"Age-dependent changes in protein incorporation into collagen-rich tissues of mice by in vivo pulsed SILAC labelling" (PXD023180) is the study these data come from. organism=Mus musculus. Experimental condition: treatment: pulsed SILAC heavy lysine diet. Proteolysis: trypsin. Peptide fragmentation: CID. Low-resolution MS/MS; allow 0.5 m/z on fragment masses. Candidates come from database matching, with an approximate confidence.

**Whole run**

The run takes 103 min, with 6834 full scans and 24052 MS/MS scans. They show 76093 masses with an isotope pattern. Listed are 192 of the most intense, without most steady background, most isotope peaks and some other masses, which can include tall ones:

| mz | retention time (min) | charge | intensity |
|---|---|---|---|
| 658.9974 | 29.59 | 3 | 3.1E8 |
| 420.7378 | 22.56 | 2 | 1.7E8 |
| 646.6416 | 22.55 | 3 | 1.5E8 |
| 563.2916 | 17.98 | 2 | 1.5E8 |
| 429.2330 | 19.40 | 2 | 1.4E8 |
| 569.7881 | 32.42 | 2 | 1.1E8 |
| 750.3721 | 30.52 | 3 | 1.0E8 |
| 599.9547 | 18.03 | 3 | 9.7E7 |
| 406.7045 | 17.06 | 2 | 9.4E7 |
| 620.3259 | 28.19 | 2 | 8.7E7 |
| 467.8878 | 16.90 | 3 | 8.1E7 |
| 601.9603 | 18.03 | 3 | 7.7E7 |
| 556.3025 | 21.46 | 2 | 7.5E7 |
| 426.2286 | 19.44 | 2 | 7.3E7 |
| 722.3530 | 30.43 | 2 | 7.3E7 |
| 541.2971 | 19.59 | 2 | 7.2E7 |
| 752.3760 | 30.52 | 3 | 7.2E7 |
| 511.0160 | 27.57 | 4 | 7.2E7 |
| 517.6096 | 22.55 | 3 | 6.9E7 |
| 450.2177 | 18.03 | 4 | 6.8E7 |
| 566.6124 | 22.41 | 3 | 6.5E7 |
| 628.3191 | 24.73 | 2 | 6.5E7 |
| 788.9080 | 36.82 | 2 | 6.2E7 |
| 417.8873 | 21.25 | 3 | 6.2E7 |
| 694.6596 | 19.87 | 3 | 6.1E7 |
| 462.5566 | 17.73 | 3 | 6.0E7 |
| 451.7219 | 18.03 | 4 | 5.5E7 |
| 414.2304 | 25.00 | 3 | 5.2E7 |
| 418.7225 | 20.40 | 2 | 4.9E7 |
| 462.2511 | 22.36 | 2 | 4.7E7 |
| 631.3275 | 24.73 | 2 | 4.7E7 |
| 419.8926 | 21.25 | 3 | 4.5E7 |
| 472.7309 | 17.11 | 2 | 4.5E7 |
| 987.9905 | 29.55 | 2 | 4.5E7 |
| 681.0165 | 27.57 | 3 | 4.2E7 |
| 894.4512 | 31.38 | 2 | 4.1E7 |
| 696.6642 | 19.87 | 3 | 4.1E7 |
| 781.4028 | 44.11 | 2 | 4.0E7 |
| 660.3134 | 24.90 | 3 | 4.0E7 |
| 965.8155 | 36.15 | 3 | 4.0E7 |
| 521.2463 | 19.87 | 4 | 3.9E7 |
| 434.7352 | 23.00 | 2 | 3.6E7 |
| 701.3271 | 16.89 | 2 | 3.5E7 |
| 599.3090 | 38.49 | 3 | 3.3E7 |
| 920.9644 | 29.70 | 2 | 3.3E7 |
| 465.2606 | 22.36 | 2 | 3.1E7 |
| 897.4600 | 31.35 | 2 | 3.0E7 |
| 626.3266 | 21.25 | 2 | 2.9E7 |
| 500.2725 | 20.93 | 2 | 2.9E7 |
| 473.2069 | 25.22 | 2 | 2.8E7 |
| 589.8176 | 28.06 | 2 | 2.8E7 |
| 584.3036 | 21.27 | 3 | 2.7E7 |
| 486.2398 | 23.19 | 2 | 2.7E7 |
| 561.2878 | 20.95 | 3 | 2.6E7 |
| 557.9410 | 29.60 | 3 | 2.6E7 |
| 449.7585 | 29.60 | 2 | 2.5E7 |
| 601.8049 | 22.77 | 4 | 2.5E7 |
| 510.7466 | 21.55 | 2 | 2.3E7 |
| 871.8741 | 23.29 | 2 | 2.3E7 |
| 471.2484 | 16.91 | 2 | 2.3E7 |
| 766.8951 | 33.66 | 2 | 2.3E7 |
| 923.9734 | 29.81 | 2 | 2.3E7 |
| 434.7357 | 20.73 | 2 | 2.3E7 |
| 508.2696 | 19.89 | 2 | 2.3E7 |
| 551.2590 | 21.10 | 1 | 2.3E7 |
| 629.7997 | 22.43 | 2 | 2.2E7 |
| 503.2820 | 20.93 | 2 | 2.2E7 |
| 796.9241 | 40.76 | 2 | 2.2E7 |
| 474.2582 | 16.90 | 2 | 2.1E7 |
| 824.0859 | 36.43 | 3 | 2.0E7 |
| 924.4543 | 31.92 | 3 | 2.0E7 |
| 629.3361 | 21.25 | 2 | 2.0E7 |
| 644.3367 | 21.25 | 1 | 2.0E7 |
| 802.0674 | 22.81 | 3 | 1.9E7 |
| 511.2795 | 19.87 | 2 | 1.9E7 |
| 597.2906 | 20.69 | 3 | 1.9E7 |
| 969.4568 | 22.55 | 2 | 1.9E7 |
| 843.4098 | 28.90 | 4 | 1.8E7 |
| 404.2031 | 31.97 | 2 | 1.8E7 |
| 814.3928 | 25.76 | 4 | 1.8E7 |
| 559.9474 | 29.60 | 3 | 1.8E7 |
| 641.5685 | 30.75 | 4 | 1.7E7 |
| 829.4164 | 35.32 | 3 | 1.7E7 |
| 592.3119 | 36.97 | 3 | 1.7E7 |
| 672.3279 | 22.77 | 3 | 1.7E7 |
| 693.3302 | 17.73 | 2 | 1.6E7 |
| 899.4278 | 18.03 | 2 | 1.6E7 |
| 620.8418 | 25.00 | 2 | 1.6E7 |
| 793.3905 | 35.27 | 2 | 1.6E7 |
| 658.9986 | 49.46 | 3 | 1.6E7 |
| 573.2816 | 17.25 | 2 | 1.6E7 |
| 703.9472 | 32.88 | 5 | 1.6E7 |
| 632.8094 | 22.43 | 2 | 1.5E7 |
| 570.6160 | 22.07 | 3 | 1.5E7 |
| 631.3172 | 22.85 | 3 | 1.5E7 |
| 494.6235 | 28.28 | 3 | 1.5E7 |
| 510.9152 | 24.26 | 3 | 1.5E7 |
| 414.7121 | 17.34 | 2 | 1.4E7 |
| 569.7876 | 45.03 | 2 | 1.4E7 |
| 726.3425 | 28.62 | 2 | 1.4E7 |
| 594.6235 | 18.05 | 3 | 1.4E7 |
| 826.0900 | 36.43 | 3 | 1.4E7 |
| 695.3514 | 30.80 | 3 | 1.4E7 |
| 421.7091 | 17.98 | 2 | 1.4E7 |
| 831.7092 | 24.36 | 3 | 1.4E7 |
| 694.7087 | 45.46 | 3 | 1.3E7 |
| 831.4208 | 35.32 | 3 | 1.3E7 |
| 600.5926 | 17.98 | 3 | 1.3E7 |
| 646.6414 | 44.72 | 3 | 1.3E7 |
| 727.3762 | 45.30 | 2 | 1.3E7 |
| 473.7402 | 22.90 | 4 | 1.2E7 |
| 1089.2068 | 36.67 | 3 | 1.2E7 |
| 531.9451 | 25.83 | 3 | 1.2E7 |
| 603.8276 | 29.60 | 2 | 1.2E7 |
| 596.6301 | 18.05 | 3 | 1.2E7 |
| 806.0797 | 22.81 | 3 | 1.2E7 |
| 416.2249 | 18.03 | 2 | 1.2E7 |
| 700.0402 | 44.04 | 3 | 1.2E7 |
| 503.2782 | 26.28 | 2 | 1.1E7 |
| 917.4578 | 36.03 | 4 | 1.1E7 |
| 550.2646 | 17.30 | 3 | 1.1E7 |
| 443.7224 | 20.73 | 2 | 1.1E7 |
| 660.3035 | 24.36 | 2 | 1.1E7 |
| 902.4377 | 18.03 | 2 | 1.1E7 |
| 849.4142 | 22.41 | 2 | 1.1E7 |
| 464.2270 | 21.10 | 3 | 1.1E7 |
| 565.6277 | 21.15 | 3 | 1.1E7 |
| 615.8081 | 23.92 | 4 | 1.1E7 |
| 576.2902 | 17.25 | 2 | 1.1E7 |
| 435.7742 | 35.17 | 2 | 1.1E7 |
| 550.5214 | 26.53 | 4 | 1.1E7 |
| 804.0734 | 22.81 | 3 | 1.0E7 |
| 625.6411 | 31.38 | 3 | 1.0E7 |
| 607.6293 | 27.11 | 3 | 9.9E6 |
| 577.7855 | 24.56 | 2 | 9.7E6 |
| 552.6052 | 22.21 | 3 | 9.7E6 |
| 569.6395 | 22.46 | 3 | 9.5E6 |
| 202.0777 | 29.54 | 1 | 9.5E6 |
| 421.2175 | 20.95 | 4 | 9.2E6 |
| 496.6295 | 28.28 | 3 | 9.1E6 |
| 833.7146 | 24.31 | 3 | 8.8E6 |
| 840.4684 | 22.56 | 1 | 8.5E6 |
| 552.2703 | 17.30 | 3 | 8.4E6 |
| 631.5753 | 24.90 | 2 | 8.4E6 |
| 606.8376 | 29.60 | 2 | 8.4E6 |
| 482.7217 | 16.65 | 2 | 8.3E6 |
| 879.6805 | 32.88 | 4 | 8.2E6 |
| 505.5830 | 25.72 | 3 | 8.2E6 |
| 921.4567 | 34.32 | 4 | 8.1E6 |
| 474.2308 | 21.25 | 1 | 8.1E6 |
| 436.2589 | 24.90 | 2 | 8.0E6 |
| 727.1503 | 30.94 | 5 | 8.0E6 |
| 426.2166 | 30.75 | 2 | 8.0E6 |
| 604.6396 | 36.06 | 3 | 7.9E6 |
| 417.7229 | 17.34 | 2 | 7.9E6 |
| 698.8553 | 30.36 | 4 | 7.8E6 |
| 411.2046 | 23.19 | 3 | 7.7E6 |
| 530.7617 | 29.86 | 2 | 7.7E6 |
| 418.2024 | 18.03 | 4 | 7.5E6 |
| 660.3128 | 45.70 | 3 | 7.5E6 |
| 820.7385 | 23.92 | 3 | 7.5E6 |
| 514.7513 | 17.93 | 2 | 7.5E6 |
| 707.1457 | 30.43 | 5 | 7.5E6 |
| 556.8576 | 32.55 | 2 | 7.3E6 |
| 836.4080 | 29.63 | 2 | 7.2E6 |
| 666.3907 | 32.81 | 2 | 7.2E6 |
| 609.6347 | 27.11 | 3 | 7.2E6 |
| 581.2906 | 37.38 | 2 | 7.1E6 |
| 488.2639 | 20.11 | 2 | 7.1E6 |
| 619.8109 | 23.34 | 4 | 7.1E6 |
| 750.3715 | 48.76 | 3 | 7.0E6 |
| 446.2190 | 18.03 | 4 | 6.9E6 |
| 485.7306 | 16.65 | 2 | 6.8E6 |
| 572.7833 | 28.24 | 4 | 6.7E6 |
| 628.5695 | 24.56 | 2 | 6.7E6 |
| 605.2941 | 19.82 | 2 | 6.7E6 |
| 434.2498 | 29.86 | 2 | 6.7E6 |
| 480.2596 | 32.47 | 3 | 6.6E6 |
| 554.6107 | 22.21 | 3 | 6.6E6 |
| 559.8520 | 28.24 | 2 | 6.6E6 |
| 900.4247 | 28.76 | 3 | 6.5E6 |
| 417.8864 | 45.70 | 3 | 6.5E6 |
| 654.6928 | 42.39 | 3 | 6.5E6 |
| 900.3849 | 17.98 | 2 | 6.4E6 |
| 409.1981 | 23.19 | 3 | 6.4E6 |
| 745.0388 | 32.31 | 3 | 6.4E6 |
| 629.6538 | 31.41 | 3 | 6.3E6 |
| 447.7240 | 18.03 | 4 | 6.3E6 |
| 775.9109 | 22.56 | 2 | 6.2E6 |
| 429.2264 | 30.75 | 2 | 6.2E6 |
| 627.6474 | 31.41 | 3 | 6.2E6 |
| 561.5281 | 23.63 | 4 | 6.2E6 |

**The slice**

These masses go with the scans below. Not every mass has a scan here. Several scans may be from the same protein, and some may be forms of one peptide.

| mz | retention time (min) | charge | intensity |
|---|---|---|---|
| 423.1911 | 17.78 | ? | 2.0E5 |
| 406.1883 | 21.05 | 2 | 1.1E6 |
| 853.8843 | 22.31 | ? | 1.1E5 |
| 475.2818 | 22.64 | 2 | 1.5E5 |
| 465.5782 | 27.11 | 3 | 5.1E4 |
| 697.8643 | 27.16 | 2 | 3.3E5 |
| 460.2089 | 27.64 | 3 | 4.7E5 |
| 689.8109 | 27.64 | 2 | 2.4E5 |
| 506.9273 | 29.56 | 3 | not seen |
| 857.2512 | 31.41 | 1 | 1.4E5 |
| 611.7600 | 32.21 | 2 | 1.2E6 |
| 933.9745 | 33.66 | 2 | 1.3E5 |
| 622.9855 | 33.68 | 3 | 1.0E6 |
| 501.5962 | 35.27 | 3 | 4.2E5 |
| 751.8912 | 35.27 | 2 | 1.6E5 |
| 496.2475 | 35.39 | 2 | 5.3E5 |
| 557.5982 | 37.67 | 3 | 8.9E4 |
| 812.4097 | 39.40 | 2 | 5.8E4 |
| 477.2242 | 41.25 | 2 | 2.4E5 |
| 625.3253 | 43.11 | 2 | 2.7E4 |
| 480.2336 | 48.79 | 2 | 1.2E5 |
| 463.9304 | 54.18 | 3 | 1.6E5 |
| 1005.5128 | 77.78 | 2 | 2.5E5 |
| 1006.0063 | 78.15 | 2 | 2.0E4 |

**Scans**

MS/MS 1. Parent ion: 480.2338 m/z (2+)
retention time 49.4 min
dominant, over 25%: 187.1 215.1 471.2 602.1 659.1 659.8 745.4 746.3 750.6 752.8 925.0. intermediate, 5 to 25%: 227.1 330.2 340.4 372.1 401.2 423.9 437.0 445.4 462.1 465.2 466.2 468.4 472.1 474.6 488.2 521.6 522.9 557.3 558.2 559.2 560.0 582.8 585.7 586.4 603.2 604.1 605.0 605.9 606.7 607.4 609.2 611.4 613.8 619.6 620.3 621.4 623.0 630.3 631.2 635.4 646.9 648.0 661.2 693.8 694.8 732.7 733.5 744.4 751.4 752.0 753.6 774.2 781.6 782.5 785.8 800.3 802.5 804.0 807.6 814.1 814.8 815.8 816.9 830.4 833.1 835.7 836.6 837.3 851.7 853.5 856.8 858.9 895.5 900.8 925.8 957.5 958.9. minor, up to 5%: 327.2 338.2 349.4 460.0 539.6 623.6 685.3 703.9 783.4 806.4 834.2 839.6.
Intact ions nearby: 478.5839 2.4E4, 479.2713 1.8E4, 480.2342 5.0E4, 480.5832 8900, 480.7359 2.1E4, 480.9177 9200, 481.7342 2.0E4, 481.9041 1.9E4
Best candidate: DVDAAFMGK(+6)
Estimated confidence: very high, 99%
Alternatives: -
Matched peaks: y4 at 488.2 | y6 at 630.3 | y7 at 745.4 | b2 at 215.1 | b3 at 330.2 | b4 at 401.2 | a2 at 187.1 | y6 13C at 631.2 | y7 13C at 746.3

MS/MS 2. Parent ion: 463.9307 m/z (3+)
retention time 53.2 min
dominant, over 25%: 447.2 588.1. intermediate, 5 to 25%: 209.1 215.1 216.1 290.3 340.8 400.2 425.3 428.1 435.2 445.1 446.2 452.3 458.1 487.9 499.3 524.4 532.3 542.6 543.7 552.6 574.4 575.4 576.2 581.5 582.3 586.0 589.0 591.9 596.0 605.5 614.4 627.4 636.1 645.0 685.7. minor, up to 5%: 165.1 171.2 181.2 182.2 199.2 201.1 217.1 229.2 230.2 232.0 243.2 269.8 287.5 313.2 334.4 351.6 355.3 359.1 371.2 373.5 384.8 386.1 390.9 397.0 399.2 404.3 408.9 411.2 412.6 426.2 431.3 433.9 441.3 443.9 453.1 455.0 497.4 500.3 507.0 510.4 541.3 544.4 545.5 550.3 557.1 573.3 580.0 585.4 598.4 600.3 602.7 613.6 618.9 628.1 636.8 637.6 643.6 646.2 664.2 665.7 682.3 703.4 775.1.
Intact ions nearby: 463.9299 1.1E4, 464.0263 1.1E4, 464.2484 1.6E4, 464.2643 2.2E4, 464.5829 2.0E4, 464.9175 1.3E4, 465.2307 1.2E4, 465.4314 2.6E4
Best candidate: TNAENDFVVLK(+6)K(+6)
Estimated confidence: very high, 99%
Alternatives: -
Matched peaks: y3 at 400.2 | y4 at 499.3 | y5 at 598.4 | y8²⁺ at 487.9 | y10²⁺ at 588.1 | b8²⁺ at 446.2 | y9²⁺ or b10²⁺ at 552.6 | y11²⁺ or b6 at 645.0 | precursor-H2O³⁺ at 458.1 | y4 13C at 500.3

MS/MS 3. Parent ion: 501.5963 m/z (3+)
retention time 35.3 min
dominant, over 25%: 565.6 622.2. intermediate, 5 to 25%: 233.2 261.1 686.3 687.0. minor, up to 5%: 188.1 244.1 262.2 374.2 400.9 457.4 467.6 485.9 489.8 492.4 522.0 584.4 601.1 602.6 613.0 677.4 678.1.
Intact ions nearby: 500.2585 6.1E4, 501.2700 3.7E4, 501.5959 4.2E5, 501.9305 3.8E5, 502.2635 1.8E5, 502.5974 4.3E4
Best candidate: MEISELNRNIQR
Estimated confidence: very high, 99%
Alternatives: -
Matched peaks: y7²⁺ at 457.4 | y8²⁺ at 522.0 | y9²⁺ at 565.6 | y10²⁺ at 622.2 | b2 at 261.1 | b3 at 374.2 | a2 at 233.2 | y5 or y11²⁺ at 686.3

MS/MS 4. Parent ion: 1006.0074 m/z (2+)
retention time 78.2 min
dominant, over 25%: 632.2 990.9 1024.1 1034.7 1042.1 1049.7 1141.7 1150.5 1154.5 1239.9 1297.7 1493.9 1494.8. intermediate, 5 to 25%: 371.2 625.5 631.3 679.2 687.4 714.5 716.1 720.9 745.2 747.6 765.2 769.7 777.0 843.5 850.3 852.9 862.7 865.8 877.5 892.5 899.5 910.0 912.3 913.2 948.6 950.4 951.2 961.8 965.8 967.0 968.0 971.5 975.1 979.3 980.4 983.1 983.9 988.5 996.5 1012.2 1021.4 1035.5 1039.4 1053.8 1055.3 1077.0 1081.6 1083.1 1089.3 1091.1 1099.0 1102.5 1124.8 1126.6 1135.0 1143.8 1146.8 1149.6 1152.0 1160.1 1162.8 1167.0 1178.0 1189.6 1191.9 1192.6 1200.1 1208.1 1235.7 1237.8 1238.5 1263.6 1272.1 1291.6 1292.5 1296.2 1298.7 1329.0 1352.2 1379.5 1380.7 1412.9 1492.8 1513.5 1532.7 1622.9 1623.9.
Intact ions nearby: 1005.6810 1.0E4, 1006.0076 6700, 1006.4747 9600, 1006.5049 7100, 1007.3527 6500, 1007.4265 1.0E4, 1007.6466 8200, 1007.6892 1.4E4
Best candidate: TSSLEPVFEEFISQLQ(deam)R
Estimated confidence: low, 50%
Alternatives: TSSLEPVFEEFISQ(deam)LQR - low, 50%
Positional isomers that this scan does not fully resolve.
Matched peaks, taking the likeliest candidate: y5 at 632.2 | y7 at 892.5 | y8 at 1021.4 | y9 at 1150.5 | y10 at 1297.7 | y12 at 1493.9 | y12²⁺ at 747.6 | y13 at 1622.9 | b7 at 714.5 | b12 at 1379.5 | b4-H2O at 371.2 | y10 13C at 1298.7 | b12 13C at 1380.7 | y12 13C at 1494.8 | y13 13C at 1623.9

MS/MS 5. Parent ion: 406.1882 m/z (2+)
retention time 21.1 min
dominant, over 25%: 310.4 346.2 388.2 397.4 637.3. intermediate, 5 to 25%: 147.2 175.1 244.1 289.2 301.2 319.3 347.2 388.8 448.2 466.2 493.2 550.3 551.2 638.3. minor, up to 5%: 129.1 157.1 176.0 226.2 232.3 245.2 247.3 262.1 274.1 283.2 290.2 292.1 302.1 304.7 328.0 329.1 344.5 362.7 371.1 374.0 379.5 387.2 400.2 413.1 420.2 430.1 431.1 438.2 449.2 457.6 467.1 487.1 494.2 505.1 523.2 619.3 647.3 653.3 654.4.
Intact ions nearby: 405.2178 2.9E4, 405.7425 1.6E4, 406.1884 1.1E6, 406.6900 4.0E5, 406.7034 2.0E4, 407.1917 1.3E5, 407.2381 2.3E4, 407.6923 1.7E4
Best candidate: SSSGFGGGR
Estimated confidence: very high, 99%
Alternatives: -
Matched peaks: y3 at 289.2 | y4 at 346.2 | y5 at 493.2 | y5²⁺ at 247.3 | y6 at 550.3 | y7 at 637.3 | y7²⁺ at 319.3 | y8²⁺ at 362.7 | b5 at 466.2 | b3-H2O at 244.1 | b4-H2O at 301.2 | b5-H2O at 448.2 | a2 at 147.2 | a5 at 438.2 | b2 or y1 at 175.1 | precursor-H2O²⁺ at 397.4 | b5-H2O 13C at 449.2 | b5 13C at 467.1 | y5 13C at 494.2 | y6 13C at 551.2 | y7 13C at 638.3

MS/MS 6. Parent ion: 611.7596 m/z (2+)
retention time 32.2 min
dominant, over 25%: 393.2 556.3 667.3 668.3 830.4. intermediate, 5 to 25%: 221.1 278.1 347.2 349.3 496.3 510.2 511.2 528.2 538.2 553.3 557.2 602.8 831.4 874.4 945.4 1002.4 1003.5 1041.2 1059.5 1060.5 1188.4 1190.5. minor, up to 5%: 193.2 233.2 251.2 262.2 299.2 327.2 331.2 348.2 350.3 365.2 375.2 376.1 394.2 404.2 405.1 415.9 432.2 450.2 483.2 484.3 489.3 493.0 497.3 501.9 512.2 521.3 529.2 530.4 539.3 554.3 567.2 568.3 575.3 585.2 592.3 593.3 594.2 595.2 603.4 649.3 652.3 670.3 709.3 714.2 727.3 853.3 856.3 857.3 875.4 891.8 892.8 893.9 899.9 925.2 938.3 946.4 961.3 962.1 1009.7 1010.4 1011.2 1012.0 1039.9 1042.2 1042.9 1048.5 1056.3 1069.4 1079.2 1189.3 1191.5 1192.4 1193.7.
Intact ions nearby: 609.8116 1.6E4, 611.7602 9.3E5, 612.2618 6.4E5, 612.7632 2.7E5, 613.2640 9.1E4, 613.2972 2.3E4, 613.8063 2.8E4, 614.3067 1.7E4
Best candidate: YGGDYGGGFSSR
Estimated confidence: very high, 99%
Alternatives: -
Matched peaks: y2 at 262.2 | y3 at 349.3 | y4 at 496.3 | y5 at 553.3 | y7 at 667.3 | y8 at 830.4 | y9 at 945.4 | y10 at 1002.4 | y11 at 1059.5 | b2 at 221.1 | b3 at 278.1 | b4 at 393.2 | b5 at 556.3 | b7 at 670.3 | b8 at 727.3 | b9 at 874.4 | b10 at 961.3 | y6-H2O at 592.3 | y6-NH3 at 593.3 | b4-H2O at 375.2 | b5-H2O at 538.2 | b8-H2O at 709.3 | b9-H2O at 856.3 | a4 at 365.2 | a5 at 528.2 | a6 at 585.2 | precursor-H2O²⁺ at 602.8 | y3 13C at 350.3 | b4 13C at 394.2 | y4 13C at 497.3 | b5-H2O 13C at 539.3 | y5 13C at 554.3 | b5 13C at 557.2 | y7 13C at 668.3 | y8 13C at 831.4 | b9-H2O 13C at 857.3 | b9 13C at 875.4 | y9 13C at 946.4 | b10 13C at 962.1 | y10 13C at 1003.5 | y11 13C at 1060.5

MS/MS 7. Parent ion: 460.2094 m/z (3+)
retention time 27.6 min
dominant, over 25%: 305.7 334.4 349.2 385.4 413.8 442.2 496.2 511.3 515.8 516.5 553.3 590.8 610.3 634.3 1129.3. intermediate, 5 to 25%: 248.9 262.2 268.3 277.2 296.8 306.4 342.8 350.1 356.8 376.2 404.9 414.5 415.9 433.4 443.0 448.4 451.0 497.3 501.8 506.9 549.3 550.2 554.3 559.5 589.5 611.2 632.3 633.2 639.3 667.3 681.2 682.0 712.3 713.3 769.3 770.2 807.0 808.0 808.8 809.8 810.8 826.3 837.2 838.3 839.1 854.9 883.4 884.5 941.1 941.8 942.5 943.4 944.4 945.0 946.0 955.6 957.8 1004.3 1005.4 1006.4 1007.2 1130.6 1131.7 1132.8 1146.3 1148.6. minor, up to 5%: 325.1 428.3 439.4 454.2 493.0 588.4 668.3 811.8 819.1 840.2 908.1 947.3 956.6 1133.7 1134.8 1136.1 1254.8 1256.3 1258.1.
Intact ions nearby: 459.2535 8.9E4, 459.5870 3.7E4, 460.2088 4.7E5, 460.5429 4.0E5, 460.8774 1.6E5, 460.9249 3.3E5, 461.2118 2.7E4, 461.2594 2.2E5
Against scan 6, this peptide measures about 156.10 Da heavier. The peaks in common include that scan's y2, y3, y4, y5 and y7. Shifted by that mass: that scan's b4 to 549.3 (b5 here), b5 to 712.3 (b6 here), b7 to 826.3 (b8 here), b8 to 883.4 (b9 here).
Best candidate: RYGGDYGGGFSSR
Estimated confidence: very high, 99%
Alternatives: -
Matched peaks: y2 at 262.2 | y3 at 349.2 | y4 at 496.2 | y4²⁺ at 248.9 | y5 at 553.3 | y5²⁺ at 277.2 | y6 at 610.3 | y6²⁺ at 305.7 | y7 at 667.3 | y7²⁺ at 334.4 | y8²⁺ at 415.9 | y10²⁺ at 501.8 | b5 at 549.3 | b6 at 712.3 | b6²⁺ at 356.8 | b7 at 769.3 | b7²⁺ at 385.4 | b8 at 826.3 | b8²⁺ at 413.8 | b9 at 883.4 | b9²⁺ at 442.2 | b10²⁺ at 515.8 | b11²⁺ at 559.5 | b7-H2O²⁺ at 376.2 | b8-H2O²⁺ at 404.9 | b9-H2O²⁺ at 433.4 | b10-H2O²⁺ at 506.9 | y3 13C at 350.1 | y4 13C at 497.3 | y5 13C at 554.3 | y6 13C at 611.2 | y7 13C at 668.3 | b6 13C at 713.3 | b7 13C at 770.2 | b9 13C at 884.5

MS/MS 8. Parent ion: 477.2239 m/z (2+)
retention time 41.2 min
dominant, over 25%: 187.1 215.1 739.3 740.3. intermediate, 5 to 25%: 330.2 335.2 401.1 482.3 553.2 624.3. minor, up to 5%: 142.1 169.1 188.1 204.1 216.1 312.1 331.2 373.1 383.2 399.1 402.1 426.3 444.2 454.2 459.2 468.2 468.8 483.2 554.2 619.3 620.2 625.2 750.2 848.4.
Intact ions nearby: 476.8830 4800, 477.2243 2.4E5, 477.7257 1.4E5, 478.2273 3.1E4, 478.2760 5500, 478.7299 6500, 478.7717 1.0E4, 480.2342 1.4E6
Compared with scan 1, the neutral mass is about 6.02 Da lighter. The peaks in common include that scan's b2, b3 and b4. Moved by the same mass: scan 1's y4 to 482.3, y6 to 624.3, y7 to 739.3.
Best candidate: DVDAAFMGK
Estimated confidence: very high, 99%
Alternatives: -
Matched peaks: y2 at 204.1 | y3 at 335.2 | y4 at 482.3 | y5 at 553.2 | y6 at 624.3 | y7 at 739.3 | b2 at 215.1 | b3 at 330.2 | b4 at 401.1 | b6 at 619.3 | b7 at 750.2 | b4-H2O at 383.2 | b5-H2O at 454.2 | a2 at 187.1 | a4 at 373.1 | a5 at 444.2 | precursor-H2O²⁺ at 468.2 | b4 13C at 402.1 | y4 13C at 483.2 | y5 13C at 554.2 | b6 13C at 620.2 | y6 13C at 625.2 | y7 13C at 740.3

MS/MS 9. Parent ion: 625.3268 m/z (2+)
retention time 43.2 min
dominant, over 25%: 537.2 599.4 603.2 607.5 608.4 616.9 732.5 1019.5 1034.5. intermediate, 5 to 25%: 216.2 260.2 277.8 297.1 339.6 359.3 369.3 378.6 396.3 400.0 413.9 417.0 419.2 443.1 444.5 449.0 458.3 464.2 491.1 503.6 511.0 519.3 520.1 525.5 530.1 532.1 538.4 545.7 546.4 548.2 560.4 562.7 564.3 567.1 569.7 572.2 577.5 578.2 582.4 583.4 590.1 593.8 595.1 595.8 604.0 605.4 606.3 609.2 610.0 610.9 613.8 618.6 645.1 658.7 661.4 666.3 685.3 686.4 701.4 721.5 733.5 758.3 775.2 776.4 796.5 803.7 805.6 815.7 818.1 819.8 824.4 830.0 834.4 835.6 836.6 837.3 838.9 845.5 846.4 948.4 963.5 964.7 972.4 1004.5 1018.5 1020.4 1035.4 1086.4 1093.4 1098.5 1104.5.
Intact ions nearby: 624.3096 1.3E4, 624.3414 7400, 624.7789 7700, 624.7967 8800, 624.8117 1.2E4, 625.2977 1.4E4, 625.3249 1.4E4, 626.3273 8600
Compared with scan 2, this peptide measures about 140.13 Da lighter. Shifted by that mass: scan 2's y3 to 260.2 (y2 here), y4 to 359.3 (y3 here), y5 to 458.3 (y4 here).
Best candidate: TNAENDFVVLK
Estimated confidence: high, 90%
Alternatives: -
Matched peaks: y2 at 260.2 | y3 at 359.3 | y4 at 458.3 | y5 at 605.4 | y7 at 834.4 | y8 at 963.5 | y9 at 1034.5 | b2 at 216.2 | b7-NH3 at 775.2 | b9-H2O at 972.4 | b10-NH3 at 1086.4 | y5 13C at 606.3 | y8 13C at 964.7 | y9 13C at 1035.4

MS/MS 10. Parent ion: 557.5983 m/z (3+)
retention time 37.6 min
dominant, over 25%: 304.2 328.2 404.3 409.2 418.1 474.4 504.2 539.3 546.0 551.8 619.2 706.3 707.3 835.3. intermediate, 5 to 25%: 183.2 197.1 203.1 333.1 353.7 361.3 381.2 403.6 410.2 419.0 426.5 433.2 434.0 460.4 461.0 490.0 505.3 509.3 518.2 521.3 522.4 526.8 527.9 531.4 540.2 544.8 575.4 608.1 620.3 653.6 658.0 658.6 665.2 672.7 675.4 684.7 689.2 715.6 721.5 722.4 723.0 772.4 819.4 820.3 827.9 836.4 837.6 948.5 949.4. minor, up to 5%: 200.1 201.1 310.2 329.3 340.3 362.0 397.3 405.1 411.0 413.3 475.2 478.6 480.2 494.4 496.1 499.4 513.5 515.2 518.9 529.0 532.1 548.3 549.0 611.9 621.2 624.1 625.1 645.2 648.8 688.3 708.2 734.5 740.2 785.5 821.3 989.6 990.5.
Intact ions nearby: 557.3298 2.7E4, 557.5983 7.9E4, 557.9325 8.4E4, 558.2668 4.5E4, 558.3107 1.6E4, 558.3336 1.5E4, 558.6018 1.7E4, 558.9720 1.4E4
Best candidate: QVEGMHGLISDAEER
Estimated confidence: very high, 99%
Alternatives: -
Matched peaks: y2 at 304.2 | y3 at 433.2 | y4 at 504.2 | y5 at 619.2 | y6 at 706.3 | y6²⁺ at 353.7 | y7 at 819.4 | y9 at 989.6 | y12²⁺ at 658.0 | y13²⁺ at 722.4 | b10²⁺ at 526.8 | y6-H2O at 688.3 | b6-NH3 at 665.2 | b7-H2O²⁺ at 361.3 | b9-NH3 at 948.5 | b9-H2O²⁺ at 474.4 | b11-H2O²⁺ at 575.4 | a2 at 200.1 | b10-NH3²⁺ or b10-H2O²⁺ at 518.2 | precursor-H2O³⁺ at 551.8 | y3 13C at 434.0 | y4 13C at 505.3 | y5 13C at 620.3 | y6 13C at 707.3 | b9-NH3 13C at 949.4

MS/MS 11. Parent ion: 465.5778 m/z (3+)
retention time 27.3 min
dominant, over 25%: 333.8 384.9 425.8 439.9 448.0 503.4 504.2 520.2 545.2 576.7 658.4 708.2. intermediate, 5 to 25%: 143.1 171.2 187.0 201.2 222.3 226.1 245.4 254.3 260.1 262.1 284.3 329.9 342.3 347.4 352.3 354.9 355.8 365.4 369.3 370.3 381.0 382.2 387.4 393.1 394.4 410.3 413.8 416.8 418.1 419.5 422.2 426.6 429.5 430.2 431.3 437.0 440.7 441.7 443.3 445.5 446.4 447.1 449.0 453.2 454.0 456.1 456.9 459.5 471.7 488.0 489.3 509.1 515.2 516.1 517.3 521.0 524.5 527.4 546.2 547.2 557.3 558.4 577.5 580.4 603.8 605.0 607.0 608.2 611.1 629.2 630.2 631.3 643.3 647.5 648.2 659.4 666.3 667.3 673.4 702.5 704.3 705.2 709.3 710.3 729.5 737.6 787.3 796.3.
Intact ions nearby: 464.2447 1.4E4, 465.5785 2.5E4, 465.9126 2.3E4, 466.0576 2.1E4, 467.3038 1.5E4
Best candidate: SK(+6)DEAEALYQTK(+6)
Estimated confidence: very high, 98%
Alternatives: -
Matched peaks: y2 at 254.3 | y3 at 382.2 | y4 at 545.2 | y5 at 658.4 | y6 at 729.5 | y6²⁺ at 365.4 | b2 at 222.3 | b6 at 666.3 | b6²⁺ at 333.8 | b7²⁺ at 369.3 | b8²⁺ at 425.8 | y4 13C at 546.2 | y5 13C at 659.4 | b6 13C at 667.3

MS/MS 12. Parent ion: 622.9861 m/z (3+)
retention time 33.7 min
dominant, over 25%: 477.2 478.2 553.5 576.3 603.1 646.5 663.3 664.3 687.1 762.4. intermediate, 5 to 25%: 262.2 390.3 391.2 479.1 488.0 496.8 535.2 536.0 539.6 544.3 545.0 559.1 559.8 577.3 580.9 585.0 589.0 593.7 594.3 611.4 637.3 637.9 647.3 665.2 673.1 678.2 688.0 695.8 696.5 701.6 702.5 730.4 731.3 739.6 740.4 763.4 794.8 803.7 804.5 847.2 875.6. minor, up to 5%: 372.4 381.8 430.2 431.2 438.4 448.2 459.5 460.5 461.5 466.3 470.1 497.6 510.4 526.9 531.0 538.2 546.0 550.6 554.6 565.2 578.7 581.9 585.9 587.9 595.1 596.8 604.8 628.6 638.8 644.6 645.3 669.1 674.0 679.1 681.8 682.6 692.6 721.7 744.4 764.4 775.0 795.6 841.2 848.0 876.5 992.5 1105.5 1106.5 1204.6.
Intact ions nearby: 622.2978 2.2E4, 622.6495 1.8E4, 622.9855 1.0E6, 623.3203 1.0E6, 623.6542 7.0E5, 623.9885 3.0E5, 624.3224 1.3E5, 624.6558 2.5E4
Best candidate: SSSGFGGGRQALVSVSQSR
Estimated confidence: very high, 99%
Alternatives: -
Matched peaks: y2 at 262.2 | y3 at 390.3 | y4 at 477.2 | y5 at 576.3 | y6 at 663.3 | y7 at 762.4 | y8 at 875.6 | y14²⁺ at 701.6 | y15²⁺ at 775.0 | b5 at 466.3 | b11 at 992.5 | b11²⁺ at 496.8 | b12 at 1105.5 | b12²⁺ at 553.5 | b13 at 1204.6 | b13²⁺ at 603.1 | b14²⁺ at 646.5 | b15²⁺ at 695.8 | b16²⁺ at 739.6 | y6-H2O at 645.3 | y7-H2O at 744.4 | b5-H2O at 448.2 | b12-H2O²⁺ at 544.3 | b15-H2O²⁺ at 687.1 | b8 or b14-H2O²⁺ at 637.3 | y16²⁺ or b17²⁺ at 803.7 | y17²⁺ or b18²⁺ at 847.2 | y3 13C at 391.2 | y4 13C at 478.2 | y5 13C at 577.3 | y6 13C at 664.3 | y7 13C at 763.4 | y8 13C at 876.5 | b12 13C at 1106.5

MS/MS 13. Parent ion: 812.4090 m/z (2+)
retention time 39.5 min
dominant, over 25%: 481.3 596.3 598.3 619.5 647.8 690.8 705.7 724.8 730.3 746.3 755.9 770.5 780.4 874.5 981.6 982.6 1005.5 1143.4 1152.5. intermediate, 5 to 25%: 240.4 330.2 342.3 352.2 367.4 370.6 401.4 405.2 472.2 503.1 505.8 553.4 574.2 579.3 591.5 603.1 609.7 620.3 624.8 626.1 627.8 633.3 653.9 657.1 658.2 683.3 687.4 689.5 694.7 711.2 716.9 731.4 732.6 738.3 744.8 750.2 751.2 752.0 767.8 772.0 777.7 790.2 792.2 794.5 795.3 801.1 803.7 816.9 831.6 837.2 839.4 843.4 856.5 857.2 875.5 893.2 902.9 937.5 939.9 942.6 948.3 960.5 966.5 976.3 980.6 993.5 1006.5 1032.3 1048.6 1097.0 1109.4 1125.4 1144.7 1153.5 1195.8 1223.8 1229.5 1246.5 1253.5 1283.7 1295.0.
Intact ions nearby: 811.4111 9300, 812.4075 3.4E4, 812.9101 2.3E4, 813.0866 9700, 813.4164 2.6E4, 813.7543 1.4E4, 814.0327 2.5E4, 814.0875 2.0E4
Against scan 8, this peptide measures about 670.37 Da heavier. Shared peaks include scan 8's b3 and b7. Shifted by that mass: scan 8's y2 to 874.5 (y8 here), y3 to 1005.5 (y9 here), y4 to 1152.5 (y10 here), y5 to 1223.8 (y11 here).
Best candidate: DVDAAFMGK(+6)SDLQSK(+6)
Estimated confidence: very high, 99%
Alternatives: -
Matched peaks: y4 at 481.3 | y5 at 596.3 | y6 at 683.3 | y8 at 874.5 | y9 at 1005.5 | y10 at 1152.5 | y11 at 1223.8 | y12²⁺ at 647.8 | y13²⁺ at 705.7 | b3 at 330.2 | b5 at 472.2 | b7 at 750.2 | b11 at 1143.4 | y5-NH3 at 579.3 | y8-H2O at 856.5 | y8 13C at 875.5 | y9 13C at 1006.5 | y10 13C at 1153.5

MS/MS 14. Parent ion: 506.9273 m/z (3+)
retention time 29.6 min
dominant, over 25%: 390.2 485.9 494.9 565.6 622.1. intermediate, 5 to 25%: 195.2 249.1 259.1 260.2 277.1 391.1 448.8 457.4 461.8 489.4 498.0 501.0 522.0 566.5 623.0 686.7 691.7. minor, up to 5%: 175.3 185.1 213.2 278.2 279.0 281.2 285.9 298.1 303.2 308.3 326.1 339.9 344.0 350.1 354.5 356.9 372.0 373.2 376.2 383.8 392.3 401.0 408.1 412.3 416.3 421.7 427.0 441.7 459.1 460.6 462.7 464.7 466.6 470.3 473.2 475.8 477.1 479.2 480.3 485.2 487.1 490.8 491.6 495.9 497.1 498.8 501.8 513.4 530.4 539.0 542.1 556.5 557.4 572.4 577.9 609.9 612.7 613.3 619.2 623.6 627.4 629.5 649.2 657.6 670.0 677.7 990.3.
Compared with scan 3, the neutral mass is about 15.99 Da heavier. Recurring here: scan 3's y7²⁺, y8²⁺, y9²⁺ and y10²⁺. Shifted by that mass: that scan's b2 to 277.1, b3 to 390.2.
Best candidate: M(ox)EISELNRNIQR
Estimated confidence: very high, 99%
Alternatives: -
Matched peaks: y3 at 416.3 | y4 at 530.4 | y7²⁺ at 457.4 | y8²⁺ at 522.0 | y9²⁺ at 565.6 | y10²⁺ at 622.1 | b2 at 277.1 | b3 at 390.2 | b8²⁺ at 494.9 | b2-H2O at 259.1 | b4-H2O at 459.1 | a2 at 249.1 | y11²⁺ or y5 at 686.7 | precursor-H2O³⁺ at 501.0 | b3 13C at 391.1

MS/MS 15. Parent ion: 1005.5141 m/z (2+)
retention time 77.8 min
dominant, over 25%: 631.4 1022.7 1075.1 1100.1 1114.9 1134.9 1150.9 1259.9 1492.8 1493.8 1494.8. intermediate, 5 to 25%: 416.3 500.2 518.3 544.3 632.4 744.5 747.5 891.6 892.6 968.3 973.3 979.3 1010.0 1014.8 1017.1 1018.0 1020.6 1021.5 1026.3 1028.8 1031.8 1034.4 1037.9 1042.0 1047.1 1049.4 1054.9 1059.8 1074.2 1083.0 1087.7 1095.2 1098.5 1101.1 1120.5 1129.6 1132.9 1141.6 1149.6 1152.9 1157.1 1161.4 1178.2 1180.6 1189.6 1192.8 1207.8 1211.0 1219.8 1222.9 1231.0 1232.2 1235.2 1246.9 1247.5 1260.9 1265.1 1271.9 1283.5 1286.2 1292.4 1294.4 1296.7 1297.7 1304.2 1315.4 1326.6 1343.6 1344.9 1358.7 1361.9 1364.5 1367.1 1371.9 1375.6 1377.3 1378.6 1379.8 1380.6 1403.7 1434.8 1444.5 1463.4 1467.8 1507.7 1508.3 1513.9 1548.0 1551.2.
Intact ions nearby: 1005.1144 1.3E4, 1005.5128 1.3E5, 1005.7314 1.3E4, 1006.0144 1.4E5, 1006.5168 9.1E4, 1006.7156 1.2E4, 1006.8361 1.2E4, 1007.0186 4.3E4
Best candidate: TSSLEPVFEEFISQLQR
Estimated confidence: very high, 99%
Alternatives: -
Matched peaks: y3 at 416.3 | y4 at 544.3 | y5 at 631.4 | y6 at 744.5 | y7 at 891.6 | y8 at 1020.6 | y9 at 1149.6 | y10 at 1296.7 | y12 at 1492.8 | b5 at 518.3 | b12 at 1379.8 | b5-H2O at 500.2 | y5 13C at 632.4 | y7 13C at 892.6 | y10 13C at 1297.7 | b12 13C at 1380.6 | y12 13C at 1493.8

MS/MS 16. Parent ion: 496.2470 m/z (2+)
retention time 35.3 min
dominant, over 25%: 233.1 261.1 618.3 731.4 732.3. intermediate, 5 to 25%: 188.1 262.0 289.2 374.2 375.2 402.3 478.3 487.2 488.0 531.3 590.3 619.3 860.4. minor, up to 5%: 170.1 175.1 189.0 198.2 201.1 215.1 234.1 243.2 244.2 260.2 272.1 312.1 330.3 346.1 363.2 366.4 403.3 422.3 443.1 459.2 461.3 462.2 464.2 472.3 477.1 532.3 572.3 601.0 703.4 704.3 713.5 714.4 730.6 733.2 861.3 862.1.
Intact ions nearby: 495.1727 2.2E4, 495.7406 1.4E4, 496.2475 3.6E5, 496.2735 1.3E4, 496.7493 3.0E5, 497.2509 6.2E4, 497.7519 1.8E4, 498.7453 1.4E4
Against scan 3, this peptide measures about 511.29 Da lighter. Shared peaks include scan 3's b2 and b3. Moved by the same mass, divided by the ion's charge: that scan's y10²⁺ to 366.4 (y6²⁺ here).
Best candidate: MEISELNR
Estimated confidence: very high, 99%
Alternatives: -
Matched peaks: y2 at 289.2 | y3 at 402.3 | y4 at 531.3 | y5 at 618.3 | y6 at 731.4 | y6²⁺ at 366.4 | y7 at 860.4 | b2 at 261.1 | b3 at 374.2 | b4 at 461.3 | b5 at 590.3 | b6 at 703.4 | y6-H2O at 713.5 | b2-H2O at 243.2 | b5-H2O at 572.3 | a2 at 233.1 | precursor-H2O²⁺ at 487.2 | b3 13C at 375.2 | y3 13C at 403.3 | b4 13C at 462.2 | y4 13C at 532.3 | y5 13C at 619.3 | b6 13C at 704.3 | y6 13C at 732.3 | y7 13C at 861.3

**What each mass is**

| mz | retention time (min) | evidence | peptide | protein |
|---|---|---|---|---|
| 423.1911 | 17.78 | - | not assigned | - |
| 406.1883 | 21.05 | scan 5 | SSSGFGGGR | Krt77 (or a close relative) |
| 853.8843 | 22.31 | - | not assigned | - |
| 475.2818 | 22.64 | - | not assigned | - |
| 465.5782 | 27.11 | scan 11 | SK(+6)DEAEALYQTK(+6) | Krt77 (or a close relative) |
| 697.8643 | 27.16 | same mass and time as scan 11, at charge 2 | SK(+6)DEAEALYQTK(+6) | Krt77 (or a close relative) |
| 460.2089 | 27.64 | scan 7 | RYGGDYGGGFSSR | Krt77 (or a close relative) |
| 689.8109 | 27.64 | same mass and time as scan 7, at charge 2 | RYGGDYGGGFSSR | Krt77 (or a close relative) |
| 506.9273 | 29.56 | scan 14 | M(ox)EISELNRNIQR | Krt77 (or a close relative) |
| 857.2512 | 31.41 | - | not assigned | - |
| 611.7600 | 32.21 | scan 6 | YGGDYGGGFSSR | Krt77 (or a close relative) |
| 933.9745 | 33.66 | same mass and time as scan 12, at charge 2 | SSSGFGGGRQALVSVSQSR | Krt77 (or a close relative) |
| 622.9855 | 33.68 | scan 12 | SSSGFGGGRQALVSVSQSR | Krt77 (or a close relative) |
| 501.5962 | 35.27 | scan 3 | MEISELNRNIQR | Krt77 (or a close relative) |
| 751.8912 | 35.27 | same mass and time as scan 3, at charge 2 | MEISELNRNIQR | Krt77 (or a close relative) |
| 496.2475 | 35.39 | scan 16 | MEISELNR | Krt77 (or a close relative) |
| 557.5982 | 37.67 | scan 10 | QVEGMHGLISDAEER | Krt77 (or a close relative) |
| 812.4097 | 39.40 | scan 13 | DVDAAFMGK(+6)SDLQSK(+6) | Krt77 (or a close relative) |
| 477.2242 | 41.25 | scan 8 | DVDAAFMGK | Krt77 (or a close relative) |
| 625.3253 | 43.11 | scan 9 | TNAENDFVVLK | Krt77 (or a close relative) |
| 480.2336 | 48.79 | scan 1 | DVDAAFMGK(+6) | Krt77 (or a close relative) |
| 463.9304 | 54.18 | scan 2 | TNAENDFVVLK(+6)K(+6) | Krt77 (or a close relative) |
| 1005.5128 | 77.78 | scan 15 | TSSLEPVFEEFISQLQR | Krt77 (or a close relative) |
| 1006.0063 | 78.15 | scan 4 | TSSLEPVFEEFISQLQ(deam)R (site uncertain) | Krt77 (or a close relative) |

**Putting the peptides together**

- Scans 1, 2, 3, 4, 5, 6, 7, 8, 9, 10, 11, 12, 13, 14, 15 and 16: 13 peptides of Keratin, type II cytoskeletal 1b (Krt77, Q6IFZ6). These scans cover residues 23-54, 211-227, 265-291, 352-363, 383-394 and 405-419 of its 572 residues. 1 of the peptides could also come from a close relative.